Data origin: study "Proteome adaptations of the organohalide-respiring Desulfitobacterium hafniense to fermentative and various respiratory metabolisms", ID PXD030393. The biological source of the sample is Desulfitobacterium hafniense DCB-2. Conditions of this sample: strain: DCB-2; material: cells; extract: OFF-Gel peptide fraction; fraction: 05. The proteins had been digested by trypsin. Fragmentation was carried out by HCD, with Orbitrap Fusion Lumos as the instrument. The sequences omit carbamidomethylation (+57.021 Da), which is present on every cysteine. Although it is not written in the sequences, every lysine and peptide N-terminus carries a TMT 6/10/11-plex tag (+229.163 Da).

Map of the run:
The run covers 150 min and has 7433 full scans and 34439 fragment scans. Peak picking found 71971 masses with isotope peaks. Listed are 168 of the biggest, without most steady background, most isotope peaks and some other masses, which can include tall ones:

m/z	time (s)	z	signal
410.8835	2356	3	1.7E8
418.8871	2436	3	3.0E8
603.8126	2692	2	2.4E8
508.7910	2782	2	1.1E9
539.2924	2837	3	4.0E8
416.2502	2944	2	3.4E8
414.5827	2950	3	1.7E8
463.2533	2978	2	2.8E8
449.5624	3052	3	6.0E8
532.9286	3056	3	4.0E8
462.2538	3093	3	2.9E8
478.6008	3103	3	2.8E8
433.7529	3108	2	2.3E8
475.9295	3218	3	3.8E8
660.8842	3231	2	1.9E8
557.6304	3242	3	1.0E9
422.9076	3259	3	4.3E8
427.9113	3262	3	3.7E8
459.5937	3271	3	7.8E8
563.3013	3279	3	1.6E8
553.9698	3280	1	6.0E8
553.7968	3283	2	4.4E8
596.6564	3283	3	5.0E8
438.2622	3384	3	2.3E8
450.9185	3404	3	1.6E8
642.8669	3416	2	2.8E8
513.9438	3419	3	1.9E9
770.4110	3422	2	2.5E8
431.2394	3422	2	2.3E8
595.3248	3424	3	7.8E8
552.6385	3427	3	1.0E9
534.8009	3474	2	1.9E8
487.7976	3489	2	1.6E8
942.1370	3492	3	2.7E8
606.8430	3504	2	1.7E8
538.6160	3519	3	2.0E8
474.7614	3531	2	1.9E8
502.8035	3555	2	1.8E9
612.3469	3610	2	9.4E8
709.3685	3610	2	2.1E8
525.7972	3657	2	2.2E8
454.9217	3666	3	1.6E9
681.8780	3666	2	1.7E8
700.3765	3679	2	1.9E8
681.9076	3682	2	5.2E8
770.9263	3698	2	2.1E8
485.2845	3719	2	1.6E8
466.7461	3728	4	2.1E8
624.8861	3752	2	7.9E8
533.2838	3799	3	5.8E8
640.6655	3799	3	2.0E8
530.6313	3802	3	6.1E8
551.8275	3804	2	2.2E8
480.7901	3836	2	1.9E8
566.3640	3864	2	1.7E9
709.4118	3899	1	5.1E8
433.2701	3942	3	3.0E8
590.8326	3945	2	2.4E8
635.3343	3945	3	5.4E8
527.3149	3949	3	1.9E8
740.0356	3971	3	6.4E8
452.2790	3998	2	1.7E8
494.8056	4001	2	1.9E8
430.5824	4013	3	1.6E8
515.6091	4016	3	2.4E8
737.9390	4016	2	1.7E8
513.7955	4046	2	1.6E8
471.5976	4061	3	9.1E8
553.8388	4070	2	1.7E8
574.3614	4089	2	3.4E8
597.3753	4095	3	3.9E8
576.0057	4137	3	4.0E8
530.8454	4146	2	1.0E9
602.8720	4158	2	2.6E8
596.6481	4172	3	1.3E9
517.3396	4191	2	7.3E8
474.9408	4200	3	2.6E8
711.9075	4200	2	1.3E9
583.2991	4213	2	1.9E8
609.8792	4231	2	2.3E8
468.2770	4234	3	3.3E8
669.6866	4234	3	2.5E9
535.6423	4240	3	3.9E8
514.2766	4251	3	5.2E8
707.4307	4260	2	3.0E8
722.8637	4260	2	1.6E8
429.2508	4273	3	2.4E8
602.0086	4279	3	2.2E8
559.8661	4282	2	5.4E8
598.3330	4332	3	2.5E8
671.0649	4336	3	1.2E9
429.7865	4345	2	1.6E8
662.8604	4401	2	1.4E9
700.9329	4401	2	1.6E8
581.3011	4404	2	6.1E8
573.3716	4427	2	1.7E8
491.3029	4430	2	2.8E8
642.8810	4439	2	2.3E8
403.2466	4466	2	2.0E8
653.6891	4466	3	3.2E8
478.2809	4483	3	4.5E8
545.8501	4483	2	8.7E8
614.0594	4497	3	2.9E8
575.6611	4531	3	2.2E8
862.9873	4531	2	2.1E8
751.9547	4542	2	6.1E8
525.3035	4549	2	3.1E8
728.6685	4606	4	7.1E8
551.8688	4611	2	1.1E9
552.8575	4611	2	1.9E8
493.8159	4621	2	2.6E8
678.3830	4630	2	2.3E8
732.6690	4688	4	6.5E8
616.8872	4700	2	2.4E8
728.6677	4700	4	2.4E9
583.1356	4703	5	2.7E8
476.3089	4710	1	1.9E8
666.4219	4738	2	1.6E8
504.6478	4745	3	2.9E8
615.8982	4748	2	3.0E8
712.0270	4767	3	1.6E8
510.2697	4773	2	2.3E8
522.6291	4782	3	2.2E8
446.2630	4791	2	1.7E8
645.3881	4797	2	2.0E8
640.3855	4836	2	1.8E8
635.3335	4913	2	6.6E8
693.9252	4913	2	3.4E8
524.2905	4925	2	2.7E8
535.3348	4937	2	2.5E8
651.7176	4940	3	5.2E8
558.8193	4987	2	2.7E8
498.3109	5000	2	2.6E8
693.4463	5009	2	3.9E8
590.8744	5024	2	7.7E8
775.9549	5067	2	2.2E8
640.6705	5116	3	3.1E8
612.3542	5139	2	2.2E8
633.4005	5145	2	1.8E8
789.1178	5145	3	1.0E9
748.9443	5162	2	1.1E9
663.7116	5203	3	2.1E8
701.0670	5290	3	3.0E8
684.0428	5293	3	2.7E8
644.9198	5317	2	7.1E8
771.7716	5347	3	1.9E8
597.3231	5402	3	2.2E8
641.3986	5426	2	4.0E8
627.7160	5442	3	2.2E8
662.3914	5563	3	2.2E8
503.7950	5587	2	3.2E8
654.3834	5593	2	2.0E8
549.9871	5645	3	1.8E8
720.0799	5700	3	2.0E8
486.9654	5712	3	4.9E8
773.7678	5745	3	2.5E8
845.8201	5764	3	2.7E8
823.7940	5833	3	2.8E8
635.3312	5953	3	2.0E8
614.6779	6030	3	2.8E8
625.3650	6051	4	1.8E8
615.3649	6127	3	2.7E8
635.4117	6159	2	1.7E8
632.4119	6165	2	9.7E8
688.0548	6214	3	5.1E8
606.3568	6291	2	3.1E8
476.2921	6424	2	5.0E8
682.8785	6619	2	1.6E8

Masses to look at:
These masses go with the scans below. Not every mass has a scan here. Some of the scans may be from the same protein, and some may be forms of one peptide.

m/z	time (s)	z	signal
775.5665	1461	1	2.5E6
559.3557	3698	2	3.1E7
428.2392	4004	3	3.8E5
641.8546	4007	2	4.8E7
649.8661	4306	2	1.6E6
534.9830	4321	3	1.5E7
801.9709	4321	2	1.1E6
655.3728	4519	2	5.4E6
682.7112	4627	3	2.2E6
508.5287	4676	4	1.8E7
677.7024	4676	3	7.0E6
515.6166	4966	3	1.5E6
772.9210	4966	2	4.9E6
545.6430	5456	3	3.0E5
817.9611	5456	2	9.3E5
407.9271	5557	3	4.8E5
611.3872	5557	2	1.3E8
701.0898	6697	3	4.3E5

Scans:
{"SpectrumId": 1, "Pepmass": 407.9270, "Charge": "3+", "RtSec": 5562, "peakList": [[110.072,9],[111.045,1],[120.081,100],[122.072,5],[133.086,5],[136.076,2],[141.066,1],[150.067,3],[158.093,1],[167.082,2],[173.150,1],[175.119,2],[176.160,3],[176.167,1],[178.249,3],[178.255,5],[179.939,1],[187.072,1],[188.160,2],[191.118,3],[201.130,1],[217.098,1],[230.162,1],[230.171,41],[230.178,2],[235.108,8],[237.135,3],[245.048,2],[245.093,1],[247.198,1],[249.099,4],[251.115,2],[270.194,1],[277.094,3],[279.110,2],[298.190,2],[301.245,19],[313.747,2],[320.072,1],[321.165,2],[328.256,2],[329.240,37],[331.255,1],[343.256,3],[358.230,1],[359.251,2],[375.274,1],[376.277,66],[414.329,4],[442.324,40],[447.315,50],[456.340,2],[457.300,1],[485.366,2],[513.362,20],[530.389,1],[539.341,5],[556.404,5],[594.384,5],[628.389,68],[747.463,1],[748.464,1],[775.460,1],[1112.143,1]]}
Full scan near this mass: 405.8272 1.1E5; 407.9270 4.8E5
Likeliest peptide: VLADFAK [very strong]
Source protein: Large ribosomal subunit protein uL10 (rplJ, B8G1V2)
Peak annotations: y1 +K = 376.277, y2 +A = 447.315, y3 +F = 594.384, b1 +V = 329.240, b2 +L = 442.324, b3 +A = 513.362, b4 +D = 628.389, b5 +F = 775.460, y1-NH3 = 359.251, a1 = 301.245, a2 = 414.329, a3 = 485.366, a5 = 747.463, internal AD = 187.072, imm F = 120.081, whole tag = 230.171

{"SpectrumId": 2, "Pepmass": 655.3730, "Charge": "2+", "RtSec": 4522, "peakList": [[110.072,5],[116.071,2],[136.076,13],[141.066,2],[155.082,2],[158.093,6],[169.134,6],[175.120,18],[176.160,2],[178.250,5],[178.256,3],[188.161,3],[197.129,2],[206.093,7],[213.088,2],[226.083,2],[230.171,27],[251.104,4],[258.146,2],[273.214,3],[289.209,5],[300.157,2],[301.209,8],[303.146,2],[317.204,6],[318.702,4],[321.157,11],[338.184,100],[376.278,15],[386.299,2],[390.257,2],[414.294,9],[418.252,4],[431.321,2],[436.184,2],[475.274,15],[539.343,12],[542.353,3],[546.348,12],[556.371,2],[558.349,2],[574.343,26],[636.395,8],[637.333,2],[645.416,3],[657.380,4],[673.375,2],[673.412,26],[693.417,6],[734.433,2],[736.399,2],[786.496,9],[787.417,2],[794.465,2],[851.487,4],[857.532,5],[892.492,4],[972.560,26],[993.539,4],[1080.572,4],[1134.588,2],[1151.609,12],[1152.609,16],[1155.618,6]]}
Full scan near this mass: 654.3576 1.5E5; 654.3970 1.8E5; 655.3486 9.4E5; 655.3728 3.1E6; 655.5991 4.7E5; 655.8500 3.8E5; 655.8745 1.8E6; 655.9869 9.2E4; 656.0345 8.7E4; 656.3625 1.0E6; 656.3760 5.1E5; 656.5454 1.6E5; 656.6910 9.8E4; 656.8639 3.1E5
Likeliest peptide: STGVVLADYR [very strong]
Source protein: Large ribosomal subunit protein uL10 (rplJ, B8G1V2)
Peak annotations: y1 +R = 175.120, y2 +Y = 338.184, y5 +LAD = 637.333, y6 +V = 736.399, y8 +GV = 892.492, y9 +T = 993.539, b1 +S = 317.204, b2 +T = 418.252, b3 +G = 475.274, b4 +V = 574.343, b5 +V = 673.412, b6 +L = 786.496, b7 +A = 857.532, b8 +D = 972.560, y1-NH3 = 158.093, y2-NH3 = 321.157, y3-NH3 = 436.184, a1 = 289.209, a2 = 390.257, a4 = 546.348, a5 = 645.416, internal TGV = 258.146, internal LAD = 300.157, imm Y = 136.076, whole tag = 230.171

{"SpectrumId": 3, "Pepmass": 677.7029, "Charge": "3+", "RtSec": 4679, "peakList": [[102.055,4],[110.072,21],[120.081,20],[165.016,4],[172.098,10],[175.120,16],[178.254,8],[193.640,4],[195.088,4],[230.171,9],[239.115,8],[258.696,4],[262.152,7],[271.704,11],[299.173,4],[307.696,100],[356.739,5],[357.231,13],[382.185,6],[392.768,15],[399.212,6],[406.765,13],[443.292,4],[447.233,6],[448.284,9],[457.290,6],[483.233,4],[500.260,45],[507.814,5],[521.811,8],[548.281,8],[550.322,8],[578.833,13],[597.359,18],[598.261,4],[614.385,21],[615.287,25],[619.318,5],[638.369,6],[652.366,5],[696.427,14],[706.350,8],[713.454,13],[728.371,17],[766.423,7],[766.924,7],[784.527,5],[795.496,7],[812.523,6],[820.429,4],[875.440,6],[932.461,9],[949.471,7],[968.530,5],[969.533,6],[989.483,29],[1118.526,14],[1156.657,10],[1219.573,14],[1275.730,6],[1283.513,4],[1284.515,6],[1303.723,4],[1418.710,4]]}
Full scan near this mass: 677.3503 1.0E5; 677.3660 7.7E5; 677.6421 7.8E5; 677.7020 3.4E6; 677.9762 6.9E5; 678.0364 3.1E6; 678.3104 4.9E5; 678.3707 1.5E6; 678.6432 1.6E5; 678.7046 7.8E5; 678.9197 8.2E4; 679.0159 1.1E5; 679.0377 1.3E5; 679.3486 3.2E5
Likeliest peptide: RLDVVTEGGFIDTHSR [very strong]
Source protein: Uncharacterized protein (Dhaf_2900, B8FYK0)
Peak annotations: y1 +R = 175.120, y2 +S = 262.152, y3 +H = 399.212, y4 +T = 500.260, y5 +D = 615.287, y6 +I = 728.371, y7 +F = 875.440, y8 +G = 932.461, y9 +G = 989.483, y10 +E = 1118.526, y11 +T = 1219.573, b1²⁺ +R = 193.640, b3 +LD = 614.385, b3²⁺ = 307.696, b4 +V = 713.454, b4²⁺ = 357.231, b5 +V = 812.523, b5²⁺ = 406.765, b6²⁺ +T = 457.290, b7²⁺ +E = 521.811, b8²⁺ +G = 550.322, b9 +G = 1156.657, b9²⁺ = 578.833, b10 +F = 1303.723, b10²⁺ = 652.366, b12²⁺ +ID = 766.423, y3-NH3 = 382.185, y4-NH3 = 483.233, y5-NH3 = 598.261, b3-NH3 = 597.359, b4-NH3 = 696.427, b5-NH3 = 795.496, b6-H2O²⁺ = 448.284, a5 = 784.527, a10 = 1275.730, internal TH = 239.115, imm E = 102.055, imm H = 110.072, imm F = 120.081, whole tag = 230.171, b12²⁺ M+1 = 766.924

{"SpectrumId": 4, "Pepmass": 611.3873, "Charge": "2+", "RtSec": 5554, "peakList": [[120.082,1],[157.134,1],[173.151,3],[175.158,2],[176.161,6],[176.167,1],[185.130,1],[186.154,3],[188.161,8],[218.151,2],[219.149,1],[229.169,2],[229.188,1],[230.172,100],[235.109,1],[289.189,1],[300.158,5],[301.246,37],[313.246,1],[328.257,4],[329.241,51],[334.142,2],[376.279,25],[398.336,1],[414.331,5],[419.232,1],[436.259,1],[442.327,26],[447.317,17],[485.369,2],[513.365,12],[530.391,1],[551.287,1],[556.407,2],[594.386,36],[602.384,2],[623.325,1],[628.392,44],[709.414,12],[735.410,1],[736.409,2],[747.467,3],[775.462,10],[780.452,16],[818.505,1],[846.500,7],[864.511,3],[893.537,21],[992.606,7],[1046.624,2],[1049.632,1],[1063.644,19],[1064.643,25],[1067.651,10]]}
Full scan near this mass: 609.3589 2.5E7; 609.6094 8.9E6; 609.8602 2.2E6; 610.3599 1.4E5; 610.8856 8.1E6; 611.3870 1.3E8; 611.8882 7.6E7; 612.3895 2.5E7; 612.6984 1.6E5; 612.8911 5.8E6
Same neutral mass as scan 1, at another charge and at about the same time. Recurring here: scan 1's b1, b2, b3, b4, b5, y1, y2 and y3.
Likeliest peptide: VLADFAK [very strong]
Source protein: Large ribosomal subunit protein uL10 (rplJ, B8G1V2)
Peak annotations: y1 +K = 376.279, y2 +A = 447.317, y3 +F = 594.386, y4 +D = 709.414, y5 +A = 780.452, y6 +L = 893.537, b1 +V = 329.241, b2 +L = 442.327, b3 +A = 513.365, b4 +D = 628.392, b5 +F = 775.462, b6 +A = 846.500, a1 = 301.246, a2 = 414.331, a3 = 485.369, a5 = 747.467, a6 = 818.505, prec-H2O²⁺ = 602.384, internal LA-CO = 157.134, internal LA = 185.130, internal LAD = 300.158, internal ADF = 334.142, imm F = 120.082, whole tag = 230.172

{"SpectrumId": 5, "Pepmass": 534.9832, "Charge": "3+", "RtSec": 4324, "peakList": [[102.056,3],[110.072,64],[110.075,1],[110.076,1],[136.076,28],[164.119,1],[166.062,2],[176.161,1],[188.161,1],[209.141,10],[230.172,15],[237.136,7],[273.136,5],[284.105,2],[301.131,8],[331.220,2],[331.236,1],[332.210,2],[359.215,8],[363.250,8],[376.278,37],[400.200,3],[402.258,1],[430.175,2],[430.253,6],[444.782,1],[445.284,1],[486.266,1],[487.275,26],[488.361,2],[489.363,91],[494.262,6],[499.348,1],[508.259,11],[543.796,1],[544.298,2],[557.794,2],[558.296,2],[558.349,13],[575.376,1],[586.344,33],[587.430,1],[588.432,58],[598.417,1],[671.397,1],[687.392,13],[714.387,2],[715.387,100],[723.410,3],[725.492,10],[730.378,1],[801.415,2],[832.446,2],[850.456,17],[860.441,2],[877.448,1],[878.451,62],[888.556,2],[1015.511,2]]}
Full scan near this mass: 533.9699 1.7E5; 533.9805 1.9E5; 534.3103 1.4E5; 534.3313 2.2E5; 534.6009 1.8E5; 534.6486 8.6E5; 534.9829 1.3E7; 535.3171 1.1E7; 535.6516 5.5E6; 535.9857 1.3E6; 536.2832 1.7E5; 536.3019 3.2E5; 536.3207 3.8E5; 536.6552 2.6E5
Likeliest peptide: Q(deam)AGVEYHVLK [very strong]
Source protein: Large ribosomal subunit protein uL10 (rplJ, B8G1V2)
Peak annotations: y1 +K = 376.278, y2 +L = 489.363, y3 +V = 588.432, y4 +H = 725.492, y4²⁺ = 363.250, y5 +Y = 888.556, y5²⁺ = 444.782, b1 +Q(deam) = 359.215, b2 +A = 430.253, b3 +G = 487.275, b4 +V = 586.344, b5 +E = 715.387, b6 +Y = 878.451, b7 +H = 1015.511, b7²⁺ = 508.259, b8²⁺ +V = 557.794, b6-H2O = 860.441, a1 = 331.220, a2 = 402.258, a4 = 558.349, a5 = 687.392, a6 = 850.456, internal HV-CO = 209.141, internal HV = 237.136, internal YH-CO = 273.136, internal YH = 301.131, internal YHV = 400.200, internal EYH = 430.175, imm E = 102.056, imm H = 110.072, imm Y = 136.076, whole tag = 230.172, y5²⁺ M+1 = 445.284, b8²⁺ M+1 = 558.296

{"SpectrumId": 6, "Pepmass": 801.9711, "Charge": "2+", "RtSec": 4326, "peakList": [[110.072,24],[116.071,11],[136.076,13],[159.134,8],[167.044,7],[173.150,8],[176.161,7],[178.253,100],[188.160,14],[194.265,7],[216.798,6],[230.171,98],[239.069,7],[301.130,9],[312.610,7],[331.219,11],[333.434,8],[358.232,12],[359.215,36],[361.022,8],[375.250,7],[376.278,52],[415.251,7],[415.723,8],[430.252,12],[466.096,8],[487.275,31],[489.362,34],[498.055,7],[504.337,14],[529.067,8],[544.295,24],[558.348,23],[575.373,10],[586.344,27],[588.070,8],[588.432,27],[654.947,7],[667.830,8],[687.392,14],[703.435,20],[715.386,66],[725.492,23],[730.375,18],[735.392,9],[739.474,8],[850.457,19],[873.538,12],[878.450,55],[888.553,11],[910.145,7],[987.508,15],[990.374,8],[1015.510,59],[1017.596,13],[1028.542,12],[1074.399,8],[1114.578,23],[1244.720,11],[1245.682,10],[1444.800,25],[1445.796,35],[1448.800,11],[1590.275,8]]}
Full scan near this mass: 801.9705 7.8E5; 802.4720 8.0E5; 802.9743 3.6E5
Same neutral mass as scan 5, in a different charge state and at about the same time. The peaks in common include scan 5's b5, b6, b7, y1, y2, y3, y4 and y5.
Likeliest peptide: Q(deam)AGVEYHVLK [very strong]
Source protein: Large ribosomal subunit protein uL10 (rplJ, B8G1V2)
Peak annotations: y1 +K = 376.278, y2 +L = 489.362, y3 +V = 588.432, y4 +H = 725.492, y5 +Y = 888.553, y6 +E = 1017.596, y9 +AGV = 1244.720, b1 +Q(deam) = 359.215, b2 +A = 430.252, b3 +G = 487.275, b4 +V = 586.344, b5 +E = 715.386, b6 +Y = 878.450, b7 +H = 1015.510, b8 +V = 1114.578, a1 = 331.219, a4 = 558.348, a5 = 687.392, a6 = 850.457, a7 = 987.508, internal YH = 301.130, imm H = 110.072, imm Y = 136.076, whole tag = 230.171

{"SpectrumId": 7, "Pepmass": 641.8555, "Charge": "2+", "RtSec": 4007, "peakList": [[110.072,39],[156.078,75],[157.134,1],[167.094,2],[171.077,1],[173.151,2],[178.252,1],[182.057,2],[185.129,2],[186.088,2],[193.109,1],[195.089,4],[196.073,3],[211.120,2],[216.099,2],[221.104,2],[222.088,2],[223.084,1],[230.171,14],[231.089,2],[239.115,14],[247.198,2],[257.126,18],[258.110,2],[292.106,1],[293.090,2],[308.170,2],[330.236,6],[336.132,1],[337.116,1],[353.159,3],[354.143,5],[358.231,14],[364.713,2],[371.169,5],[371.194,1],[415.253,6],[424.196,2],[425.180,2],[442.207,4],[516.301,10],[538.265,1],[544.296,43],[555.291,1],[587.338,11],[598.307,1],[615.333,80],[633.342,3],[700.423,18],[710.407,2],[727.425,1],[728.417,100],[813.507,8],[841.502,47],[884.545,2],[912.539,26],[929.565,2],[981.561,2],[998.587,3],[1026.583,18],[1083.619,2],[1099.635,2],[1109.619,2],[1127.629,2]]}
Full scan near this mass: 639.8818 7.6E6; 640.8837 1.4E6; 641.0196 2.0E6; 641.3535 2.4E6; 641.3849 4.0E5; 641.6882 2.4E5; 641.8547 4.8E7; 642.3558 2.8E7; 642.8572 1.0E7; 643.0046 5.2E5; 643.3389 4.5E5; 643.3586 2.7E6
Likeliest peptide: QGEALLANTH [very strong]
Source protein: Rubredoxin-type Fe(Cys)4 protein (Dhaf_2234, B8FSQ6)
Peak annotations: y1 +H = 156.078, y2 +T = 257.126, y3 +N = 371.169, y4 +A = 442.207, y5 +L = 555.291, b1 +Q = 358.231, b2 +G = 415.253, b3 +E = 544.296, b4 +A = 615.333, b5 +L = 728.417, b6 +L = 841.502, b7 +A = 912.539, b8 +N = 1026.583, b9 +T = 1127.629, y2-H2O = 239.115, y3-H2O = 353.159, y3-NH3 = 354.143, y4-H2O = 424.196, y4-NH3 = 425.180, y5-NH3 = 538.265, b4-NH3 = 598.307, b5-H2O = 710.407, b9-H2O = 1109.619, a1 = 330.236, a3 = 516.301, a4 = 587.338, a5 = 700.423, a6 = 813.507, a7 = 884.545, a8 = 998.587, a9 = 1099.635, prec-NH3²⁺ = 633.342, internal AL-CO = 157.134, internal AL = 185.129, internal AN = 186.088, internal NT = 216.099, internal GEA = 258.110, internal GEAL = 371.194, imm H = 110.072, whole tag = 230.171

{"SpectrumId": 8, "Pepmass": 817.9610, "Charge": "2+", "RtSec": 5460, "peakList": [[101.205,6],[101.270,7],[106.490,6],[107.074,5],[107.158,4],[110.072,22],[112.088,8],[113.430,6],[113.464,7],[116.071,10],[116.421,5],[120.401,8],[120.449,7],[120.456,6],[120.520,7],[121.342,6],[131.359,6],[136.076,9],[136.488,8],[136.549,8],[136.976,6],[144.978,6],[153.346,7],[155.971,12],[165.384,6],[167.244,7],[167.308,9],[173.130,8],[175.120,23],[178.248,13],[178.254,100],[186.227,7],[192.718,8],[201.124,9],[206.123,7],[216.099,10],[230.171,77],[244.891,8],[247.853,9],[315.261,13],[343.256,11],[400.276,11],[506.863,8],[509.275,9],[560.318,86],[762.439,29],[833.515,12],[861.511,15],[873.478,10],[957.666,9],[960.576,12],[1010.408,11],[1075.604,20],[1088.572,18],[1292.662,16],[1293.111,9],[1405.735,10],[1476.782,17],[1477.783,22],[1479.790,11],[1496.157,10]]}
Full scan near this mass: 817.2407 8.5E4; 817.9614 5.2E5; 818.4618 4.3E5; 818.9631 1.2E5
Likeliest peptide: LGFSQVVDGQSIR [very strong]
Source protein: Methyltransferase FkbM family (Dhaf_4174, B8FTU0)
Peak annotations: y1 +R = 175.120, y5 = 560.318, y8 +VVD = 873.478, y10 +SQ = 1088.572, y12 +GF = 1292.662, b1 +L = 343.256, b2 +G = 400.276, b5 +FSQ = 762.439, b6 +V = 861.511, b7 +V = 960.576, b8 +D = 1075.604, a1 = 315.261, a6 = 833.515, imm R-NH3 = 112.088, whole tag = 230.171

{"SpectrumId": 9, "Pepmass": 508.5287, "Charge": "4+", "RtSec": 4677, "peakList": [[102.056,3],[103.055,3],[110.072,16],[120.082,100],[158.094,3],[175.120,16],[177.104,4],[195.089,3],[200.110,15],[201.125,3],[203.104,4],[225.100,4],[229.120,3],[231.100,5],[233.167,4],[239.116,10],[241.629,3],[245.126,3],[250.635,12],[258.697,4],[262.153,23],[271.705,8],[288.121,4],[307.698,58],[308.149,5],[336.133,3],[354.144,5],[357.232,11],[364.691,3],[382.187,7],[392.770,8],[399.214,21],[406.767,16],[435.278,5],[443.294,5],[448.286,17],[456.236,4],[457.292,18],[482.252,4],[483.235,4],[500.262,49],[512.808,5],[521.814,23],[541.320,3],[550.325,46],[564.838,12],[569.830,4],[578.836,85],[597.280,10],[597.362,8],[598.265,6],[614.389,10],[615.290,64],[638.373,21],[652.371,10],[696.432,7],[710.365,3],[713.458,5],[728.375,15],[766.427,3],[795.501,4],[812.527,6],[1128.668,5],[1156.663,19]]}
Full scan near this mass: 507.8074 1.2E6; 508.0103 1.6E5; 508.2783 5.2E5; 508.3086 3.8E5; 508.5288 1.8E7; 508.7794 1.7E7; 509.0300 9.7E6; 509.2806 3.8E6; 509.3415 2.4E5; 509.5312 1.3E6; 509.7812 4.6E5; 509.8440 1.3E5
The same neutral mass as scan 3, at another charge and at about the same time. Shared peaks include scan 3's b10²⁺, b12²⁺, y1, y2, y3, y4, y5 and y6.
Likeliest peptide: RLDVVTEGGFIDTHSR [very strong]
Source protein: Uncharacterized protein (Dhaf_2900, B8FYK0)
Peak annotations: y1 +R = 175.120, y2 +S = 262.153, y3 +H = 399.214, y3²⁺ = 200.110, y4 +T = 500.262, y4²⁺ = 250.635, y5 +D = 615.290, y5²⁺ = 308.149, y6 +I = 728.375, y6²⁺ = 364.691, b3 +RLD = 614.389, b3²⁺ = 307.698, b4 +V = 713.458, b4²⁺ = 357.232, b5 +V = 812.527, b5²⁺ = 406.767, b6²⁺ +T = 457.292, b7²⁺ +E = 521.814, b8²⁺ +G = 550.325, b9 +G = 1156.663, b9²⁺ = 578.836, b10²⁺ +F = 652.371, b12²⁺ +ID = 766.427, y1-NH3 = 158.094, y2-NH3 = 245.126, y3-NH3 = 382.187, y4-H2O = 482.252, y4-NH3 = 483.235, y4-H2O²⁺ = 241.629, y5-H2O = 597.280, y5-NH3 = 598.265, y6-H2O = 710.365, b3-NH3 = 597.362, b4-NH3 = 696.432, b5-NH3 = 795.501, b6-H2O²⁺ = 448.286, b7-H2O²⁺ = 512.808, b8-H2O²⁺ = 541.320, b9-H2O²⁺ = 569.830, a9 = 1128.668, internal VT = 201.125, internal TE-CO = 203.104, internal HS = 225.100, internal LD = 229.120, internal TE = 231.100, internal TH = 239.116, internal TEG = 288.121, internal DTH-H2O = 336.133, internal DTH = 354.144, imm E = 102.056, imm H = 110.072, imm F = 120.082

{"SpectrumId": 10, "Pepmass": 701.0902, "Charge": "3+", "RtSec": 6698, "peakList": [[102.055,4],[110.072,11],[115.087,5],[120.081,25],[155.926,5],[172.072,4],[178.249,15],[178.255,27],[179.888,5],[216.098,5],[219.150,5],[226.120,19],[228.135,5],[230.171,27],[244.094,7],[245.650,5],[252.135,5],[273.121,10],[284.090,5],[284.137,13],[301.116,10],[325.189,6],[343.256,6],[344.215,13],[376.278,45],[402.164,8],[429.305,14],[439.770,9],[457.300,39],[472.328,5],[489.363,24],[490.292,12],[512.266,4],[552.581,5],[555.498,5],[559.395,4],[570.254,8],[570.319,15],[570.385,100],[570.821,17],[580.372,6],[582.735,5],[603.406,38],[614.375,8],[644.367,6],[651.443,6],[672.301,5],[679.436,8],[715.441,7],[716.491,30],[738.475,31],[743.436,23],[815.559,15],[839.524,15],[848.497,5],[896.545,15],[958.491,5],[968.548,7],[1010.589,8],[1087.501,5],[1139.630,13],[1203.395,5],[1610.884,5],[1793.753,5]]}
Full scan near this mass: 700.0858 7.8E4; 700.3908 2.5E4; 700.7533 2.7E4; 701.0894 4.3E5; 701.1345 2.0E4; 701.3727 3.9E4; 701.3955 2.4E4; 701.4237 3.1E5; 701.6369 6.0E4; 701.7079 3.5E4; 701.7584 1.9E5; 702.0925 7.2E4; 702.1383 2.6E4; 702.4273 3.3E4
Likeliest peptide: NILPATGNEFVINIK [very strong]
Source protein: Polar amino acid ABC transporter, inner membrane subunit (Dhaf_2297, B8FT94)
Peak annotations: y1 +K = 376.278, y2 +I = 489.363, y3 +N = 603.406, y4 +I = 716.491, y5 +V = 815.559, b1 +N = 344.215, b2 +I = 457.300, b3 +L = 570.385, b5 +PA = 738.475, b6 +T = 839.524, b7 +G = 896.545, b8 +N = 1010.589, b9 +E = 1139.630, a2 = 429.305, internal GN = 172.072, internal NE-CO = 216.098, internal IN = 228.135, internal NE = 244.094, internal TGN = 273.121, internal GNE = 301.116, internal TGNE = 402.164, internal PATGNE = 570.254, imm E = 102.055, imm F = 120.081, whole tag = 230.171

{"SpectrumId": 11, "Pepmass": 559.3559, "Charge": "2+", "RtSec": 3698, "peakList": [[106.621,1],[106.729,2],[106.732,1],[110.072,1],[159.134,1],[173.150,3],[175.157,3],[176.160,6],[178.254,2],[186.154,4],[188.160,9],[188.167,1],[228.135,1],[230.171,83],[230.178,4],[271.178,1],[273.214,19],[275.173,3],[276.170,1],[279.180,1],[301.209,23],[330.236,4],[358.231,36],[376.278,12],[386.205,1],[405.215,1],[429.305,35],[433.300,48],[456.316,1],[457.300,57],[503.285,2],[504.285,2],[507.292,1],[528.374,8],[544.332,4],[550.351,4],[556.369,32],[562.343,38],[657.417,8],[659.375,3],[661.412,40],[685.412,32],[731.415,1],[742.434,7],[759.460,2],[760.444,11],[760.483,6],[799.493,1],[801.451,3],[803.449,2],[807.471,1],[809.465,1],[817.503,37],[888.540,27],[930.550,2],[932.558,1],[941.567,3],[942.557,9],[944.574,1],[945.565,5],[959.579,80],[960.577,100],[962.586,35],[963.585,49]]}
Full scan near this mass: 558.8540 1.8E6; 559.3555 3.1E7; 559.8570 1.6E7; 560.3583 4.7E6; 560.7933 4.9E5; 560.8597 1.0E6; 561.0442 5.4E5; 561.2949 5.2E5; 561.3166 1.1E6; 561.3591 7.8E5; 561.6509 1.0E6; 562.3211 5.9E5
Likeliest peptide: AGVVEGK [very strong]
Source protein: Large ribosomal subunit protein uL10 (rplJ, B8G1V2)
Peak annotations: y1 +K = 376.278, y2 +G = 433.300, y3 +E = 562.343, y4 +V = 661.412, y5 +V = 760.483, y6 +G = 817.503, b1 +A = 301.209, b2 +G = 358.231, b3 +V = 457.300, b4 +V = 556.369, b5 +E = 685.412, b6 +G = 742.434, y3-H2O = 544.332, y6-H2O = 799.493, a1 = 273.214, a2 = 330.236, a3 = 429.305, a4 = 528.374, a5 = 657.417, prec-H2O²⁺ = 550.351, whole tag = 230.171

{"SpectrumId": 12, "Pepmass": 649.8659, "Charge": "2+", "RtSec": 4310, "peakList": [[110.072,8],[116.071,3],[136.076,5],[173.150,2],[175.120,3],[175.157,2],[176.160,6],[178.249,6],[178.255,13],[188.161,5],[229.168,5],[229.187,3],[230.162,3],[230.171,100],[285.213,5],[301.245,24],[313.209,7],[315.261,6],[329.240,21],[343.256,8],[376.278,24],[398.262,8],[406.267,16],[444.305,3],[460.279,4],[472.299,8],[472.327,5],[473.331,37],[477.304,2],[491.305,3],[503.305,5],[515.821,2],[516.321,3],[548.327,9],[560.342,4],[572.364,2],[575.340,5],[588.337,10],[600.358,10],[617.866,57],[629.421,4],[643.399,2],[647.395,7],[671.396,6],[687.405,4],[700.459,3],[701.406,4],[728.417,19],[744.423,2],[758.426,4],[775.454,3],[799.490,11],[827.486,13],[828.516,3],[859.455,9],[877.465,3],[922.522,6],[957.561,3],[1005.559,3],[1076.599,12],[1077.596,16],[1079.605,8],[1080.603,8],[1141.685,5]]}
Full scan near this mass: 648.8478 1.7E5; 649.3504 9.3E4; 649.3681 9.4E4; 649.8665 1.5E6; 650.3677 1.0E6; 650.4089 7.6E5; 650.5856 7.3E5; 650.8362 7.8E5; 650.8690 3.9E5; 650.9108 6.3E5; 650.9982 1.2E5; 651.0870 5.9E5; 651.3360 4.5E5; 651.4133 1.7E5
Likeliest peptide: M(ox)FQVGDK [strong]
Source protein: Transcriptional regulator, CarD family (Dhaf_3201, B8G1G8)
Peak annotations: y1 +K = 376.278, y2 +D = 491.305, y3 +G = 548.327, y4 +V = 647.395, y5 +Q = 775.454, y6 +F = 922.522, y5-NH3 = 758.426, b2-CH4SO = 460.279, b3-CH4SO = 588.337, b4-CH4SO = 687.405, b5-CH4SO = 744.423, b6-CH4SO = 859.455, prec-CH4SO²⁺ = 617.866, whole tag = 230.171

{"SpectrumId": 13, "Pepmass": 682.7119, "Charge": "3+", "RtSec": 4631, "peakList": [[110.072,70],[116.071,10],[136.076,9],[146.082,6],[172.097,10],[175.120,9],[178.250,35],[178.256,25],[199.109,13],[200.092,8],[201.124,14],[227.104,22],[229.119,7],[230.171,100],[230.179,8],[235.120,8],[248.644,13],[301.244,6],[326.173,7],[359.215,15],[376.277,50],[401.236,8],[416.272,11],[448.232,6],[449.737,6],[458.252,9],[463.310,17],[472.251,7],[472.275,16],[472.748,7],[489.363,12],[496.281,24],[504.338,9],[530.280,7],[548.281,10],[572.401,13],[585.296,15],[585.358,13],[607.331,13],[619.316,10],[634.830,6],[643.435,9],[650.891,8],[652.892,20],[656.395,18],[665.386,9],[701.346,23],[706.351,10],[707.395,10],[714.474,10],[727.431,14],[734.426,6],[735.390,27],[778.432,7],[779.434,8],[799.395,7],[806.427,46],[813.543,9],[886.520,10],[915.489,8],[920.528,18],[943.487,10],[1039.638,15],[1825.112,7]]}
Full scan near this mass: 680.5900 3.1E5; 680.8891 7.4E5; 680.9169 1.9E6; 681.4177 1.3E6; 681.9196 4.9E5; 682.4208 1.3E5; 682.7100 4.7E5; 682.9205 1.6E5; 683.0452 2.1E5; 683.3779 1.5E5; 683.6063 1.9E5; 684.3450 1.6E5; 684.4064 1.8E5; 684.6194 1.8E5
Likeliest peptide: EFTQAHPEVAAM(ox)LK [very strong]
Source protein: Substrate-binding region of ABC-type glycine betaine transport system (Dhaf_2308, B8FTA5)
Peak annotations: y1 +K = 376.277, y2 +L = 489.363, b1 +E = 359.215, b3 +FT = 607.331, b4 +Q = 735.390, b5 +A = 806.427, b6 +H = 943.487, b6²⁺ = 472.251, b8²⁺ +PE = 585.296, b9²⁺ +V = 634.830, y3-CH4SO = 572.401, y4-CH4SO = 643.435, y5-CH4SO = 714.474, y6-CH4SO = 813.543, y8-CH4SO = 1039.638, a4 = 707.395, a5 = 778.432, a6 = 915.489, internal PEV = 326.173, imm H = 110.072, whole tag = 230.171, b6²⁺ M+1 = 472.748

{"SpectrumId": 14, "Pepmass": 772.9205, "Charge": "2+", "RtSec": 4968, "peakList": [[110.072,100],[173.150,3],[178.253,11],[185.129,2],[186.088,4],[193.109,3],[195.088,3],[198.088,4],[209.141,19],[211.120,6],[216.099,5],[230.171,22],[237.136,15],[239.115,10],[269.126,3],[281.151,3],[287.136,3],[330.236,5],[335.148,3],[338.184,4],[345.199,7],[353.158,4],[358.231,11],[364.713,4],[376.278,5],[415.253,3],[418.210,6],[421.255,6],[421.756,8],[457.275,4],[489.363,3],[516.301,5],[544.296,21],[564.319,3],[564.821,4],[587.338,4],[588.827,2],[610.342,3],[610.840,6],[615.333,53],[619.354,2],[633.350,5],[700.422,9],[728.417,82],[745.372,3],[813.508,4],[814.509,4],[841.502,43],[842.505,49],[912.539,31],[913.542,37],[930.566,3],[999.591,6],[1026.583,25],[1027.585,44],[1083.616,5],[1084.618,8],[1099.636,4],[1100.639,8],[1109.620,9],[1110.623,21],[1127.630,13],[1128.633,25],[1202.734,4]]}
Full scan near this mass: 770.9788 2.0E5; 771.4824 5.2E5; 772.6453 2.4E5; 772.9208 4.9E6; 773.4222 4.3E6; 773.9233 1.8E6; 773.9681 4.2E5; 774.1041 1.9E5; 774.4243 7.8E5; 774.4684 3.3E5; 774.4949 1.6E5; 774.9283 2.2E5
Against scan 7, this peptide measures about 262.13 Da heavier. Recurring here: scan 7's b2, b3, b4, b5, b6, b7, b8 and b9. Moved by the same mass: scan 7's y1 to 418.210 (y3 here).
Likeliest peptide: QGEALLANTHVY [very strong]
Source protein: Rubredoxin-type Fe(Cys)4 protein (Dhaf_2234, B8FSQ6)
Peak annotations: y2 +VY = 281.151, y3 +H = 418.210, b1 +Q = 358.231, b2 +G = 415.253, b3 +E = 544.296, b4 +A = 615.333, b5 +L = 728.417, b6 +L = 841.502, b7 +A = 912.539, b8 +N = 1026.583, b9 +T = 1127.630, b9-H2O = 1109.620, a1 = 330.236, a3 = 516.301, a4 = 587.338, a5 = 700.422, a6 = 813.508, a9 = 1099.636, internal AL = 185.129, internal AN = 186.088, internal NT-H2O = 198.088, internal HV-CO = 209.141, internal TH-CO = 211.120, internal NT = 216.099, internal HV = 237.136, internal TH = 239.115, internal ANT-H2O = 269.126, internal ANT = 287.136, internal NTH-H2O = 335.148, internal THV = 338.184, internal NTH = 353.158, imm H = 110.072, whole tag = 230.171

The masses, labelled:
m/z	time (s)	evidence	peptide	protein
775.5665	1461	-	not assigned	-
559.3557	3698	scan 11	AGVVEGK	rplJ
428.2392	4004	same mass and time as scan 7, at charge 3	QGEALLANTH	Rubredoxin-type Fe(Cys)4 protein (B8FSQ6)
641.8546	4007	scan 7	QGEALLANTH	Rubredoxin-type Fe(Cys)4 protein (B8FSQ6)
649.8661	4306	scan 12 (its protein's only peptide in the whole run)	M(ox)FQVGDK	Transcriptional regulator, CarD family (B8G1G8) (rests on one peptide)
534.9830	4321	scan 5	Q(deam)AGVEYHVLK	rplJ
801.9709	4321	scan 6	Q(deam)AGVEYHVLK	rplJ
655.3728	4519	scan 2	STGVVLADYR	rplJ
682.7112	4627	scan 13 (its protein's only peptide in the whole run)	EFTQAHPEVAAM(ox)LK	Substrate-binding region of ABC-type glycine betaine transport system (B8FTA5) (rests on one peptide)
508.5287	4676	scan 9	RLDVVTEGGFIDTHSR	Uncharacterized protein (B8FYK0)
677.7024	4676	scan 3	RLDVVTEGGFIDTHSR	Uncharacterized protein (B8FYK0)
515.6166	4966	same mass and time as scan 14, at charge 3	QGEALLANTHVY	Rubredoxin-type Fe(Cys)4 protein (B8FSQ6)
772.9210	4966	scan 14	QGEALLANTHVY	Rubredoxin-type Fe(Cys)4 protein (B8FSQ6)
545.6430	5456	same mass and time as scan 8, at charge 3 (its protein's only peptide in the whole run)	LGFSQVVDGQSIR	Methyltransferase FkbM family (B8FTU0) (rests on one peptide)
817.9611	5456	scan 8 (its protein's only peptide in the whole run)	LGFSQVVDGQSIR	Methyltransferase FkbM family (B8FTU0) (rests on one peptide)
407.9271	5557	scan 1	VLADFAK	rplJ
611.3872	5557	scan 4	VLADFAK	rplJ
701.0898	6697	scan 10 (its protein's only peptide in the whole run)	NILPATGNEFVINIK	Polar amino acid ABC transporter, inner membrane subunit (B8FT94) (rests on one peptide)

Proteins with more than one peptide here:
- Scans 1, 2, 4, 5, 6 and 11: 4 peptides of Large ribosomal subunit protein uL10 (rplJ, B8G1V2). These scans cover residues 21-30, 46-55, 93-99 and 108-114 of its 174 residues.
- Scans 7 and 14: 2 peptides of Rubredoxin-type Fe(Cys)4 protein (Dhaf_2234, B8FSQ6). These scans cover residues 176-187 of its 221 residues.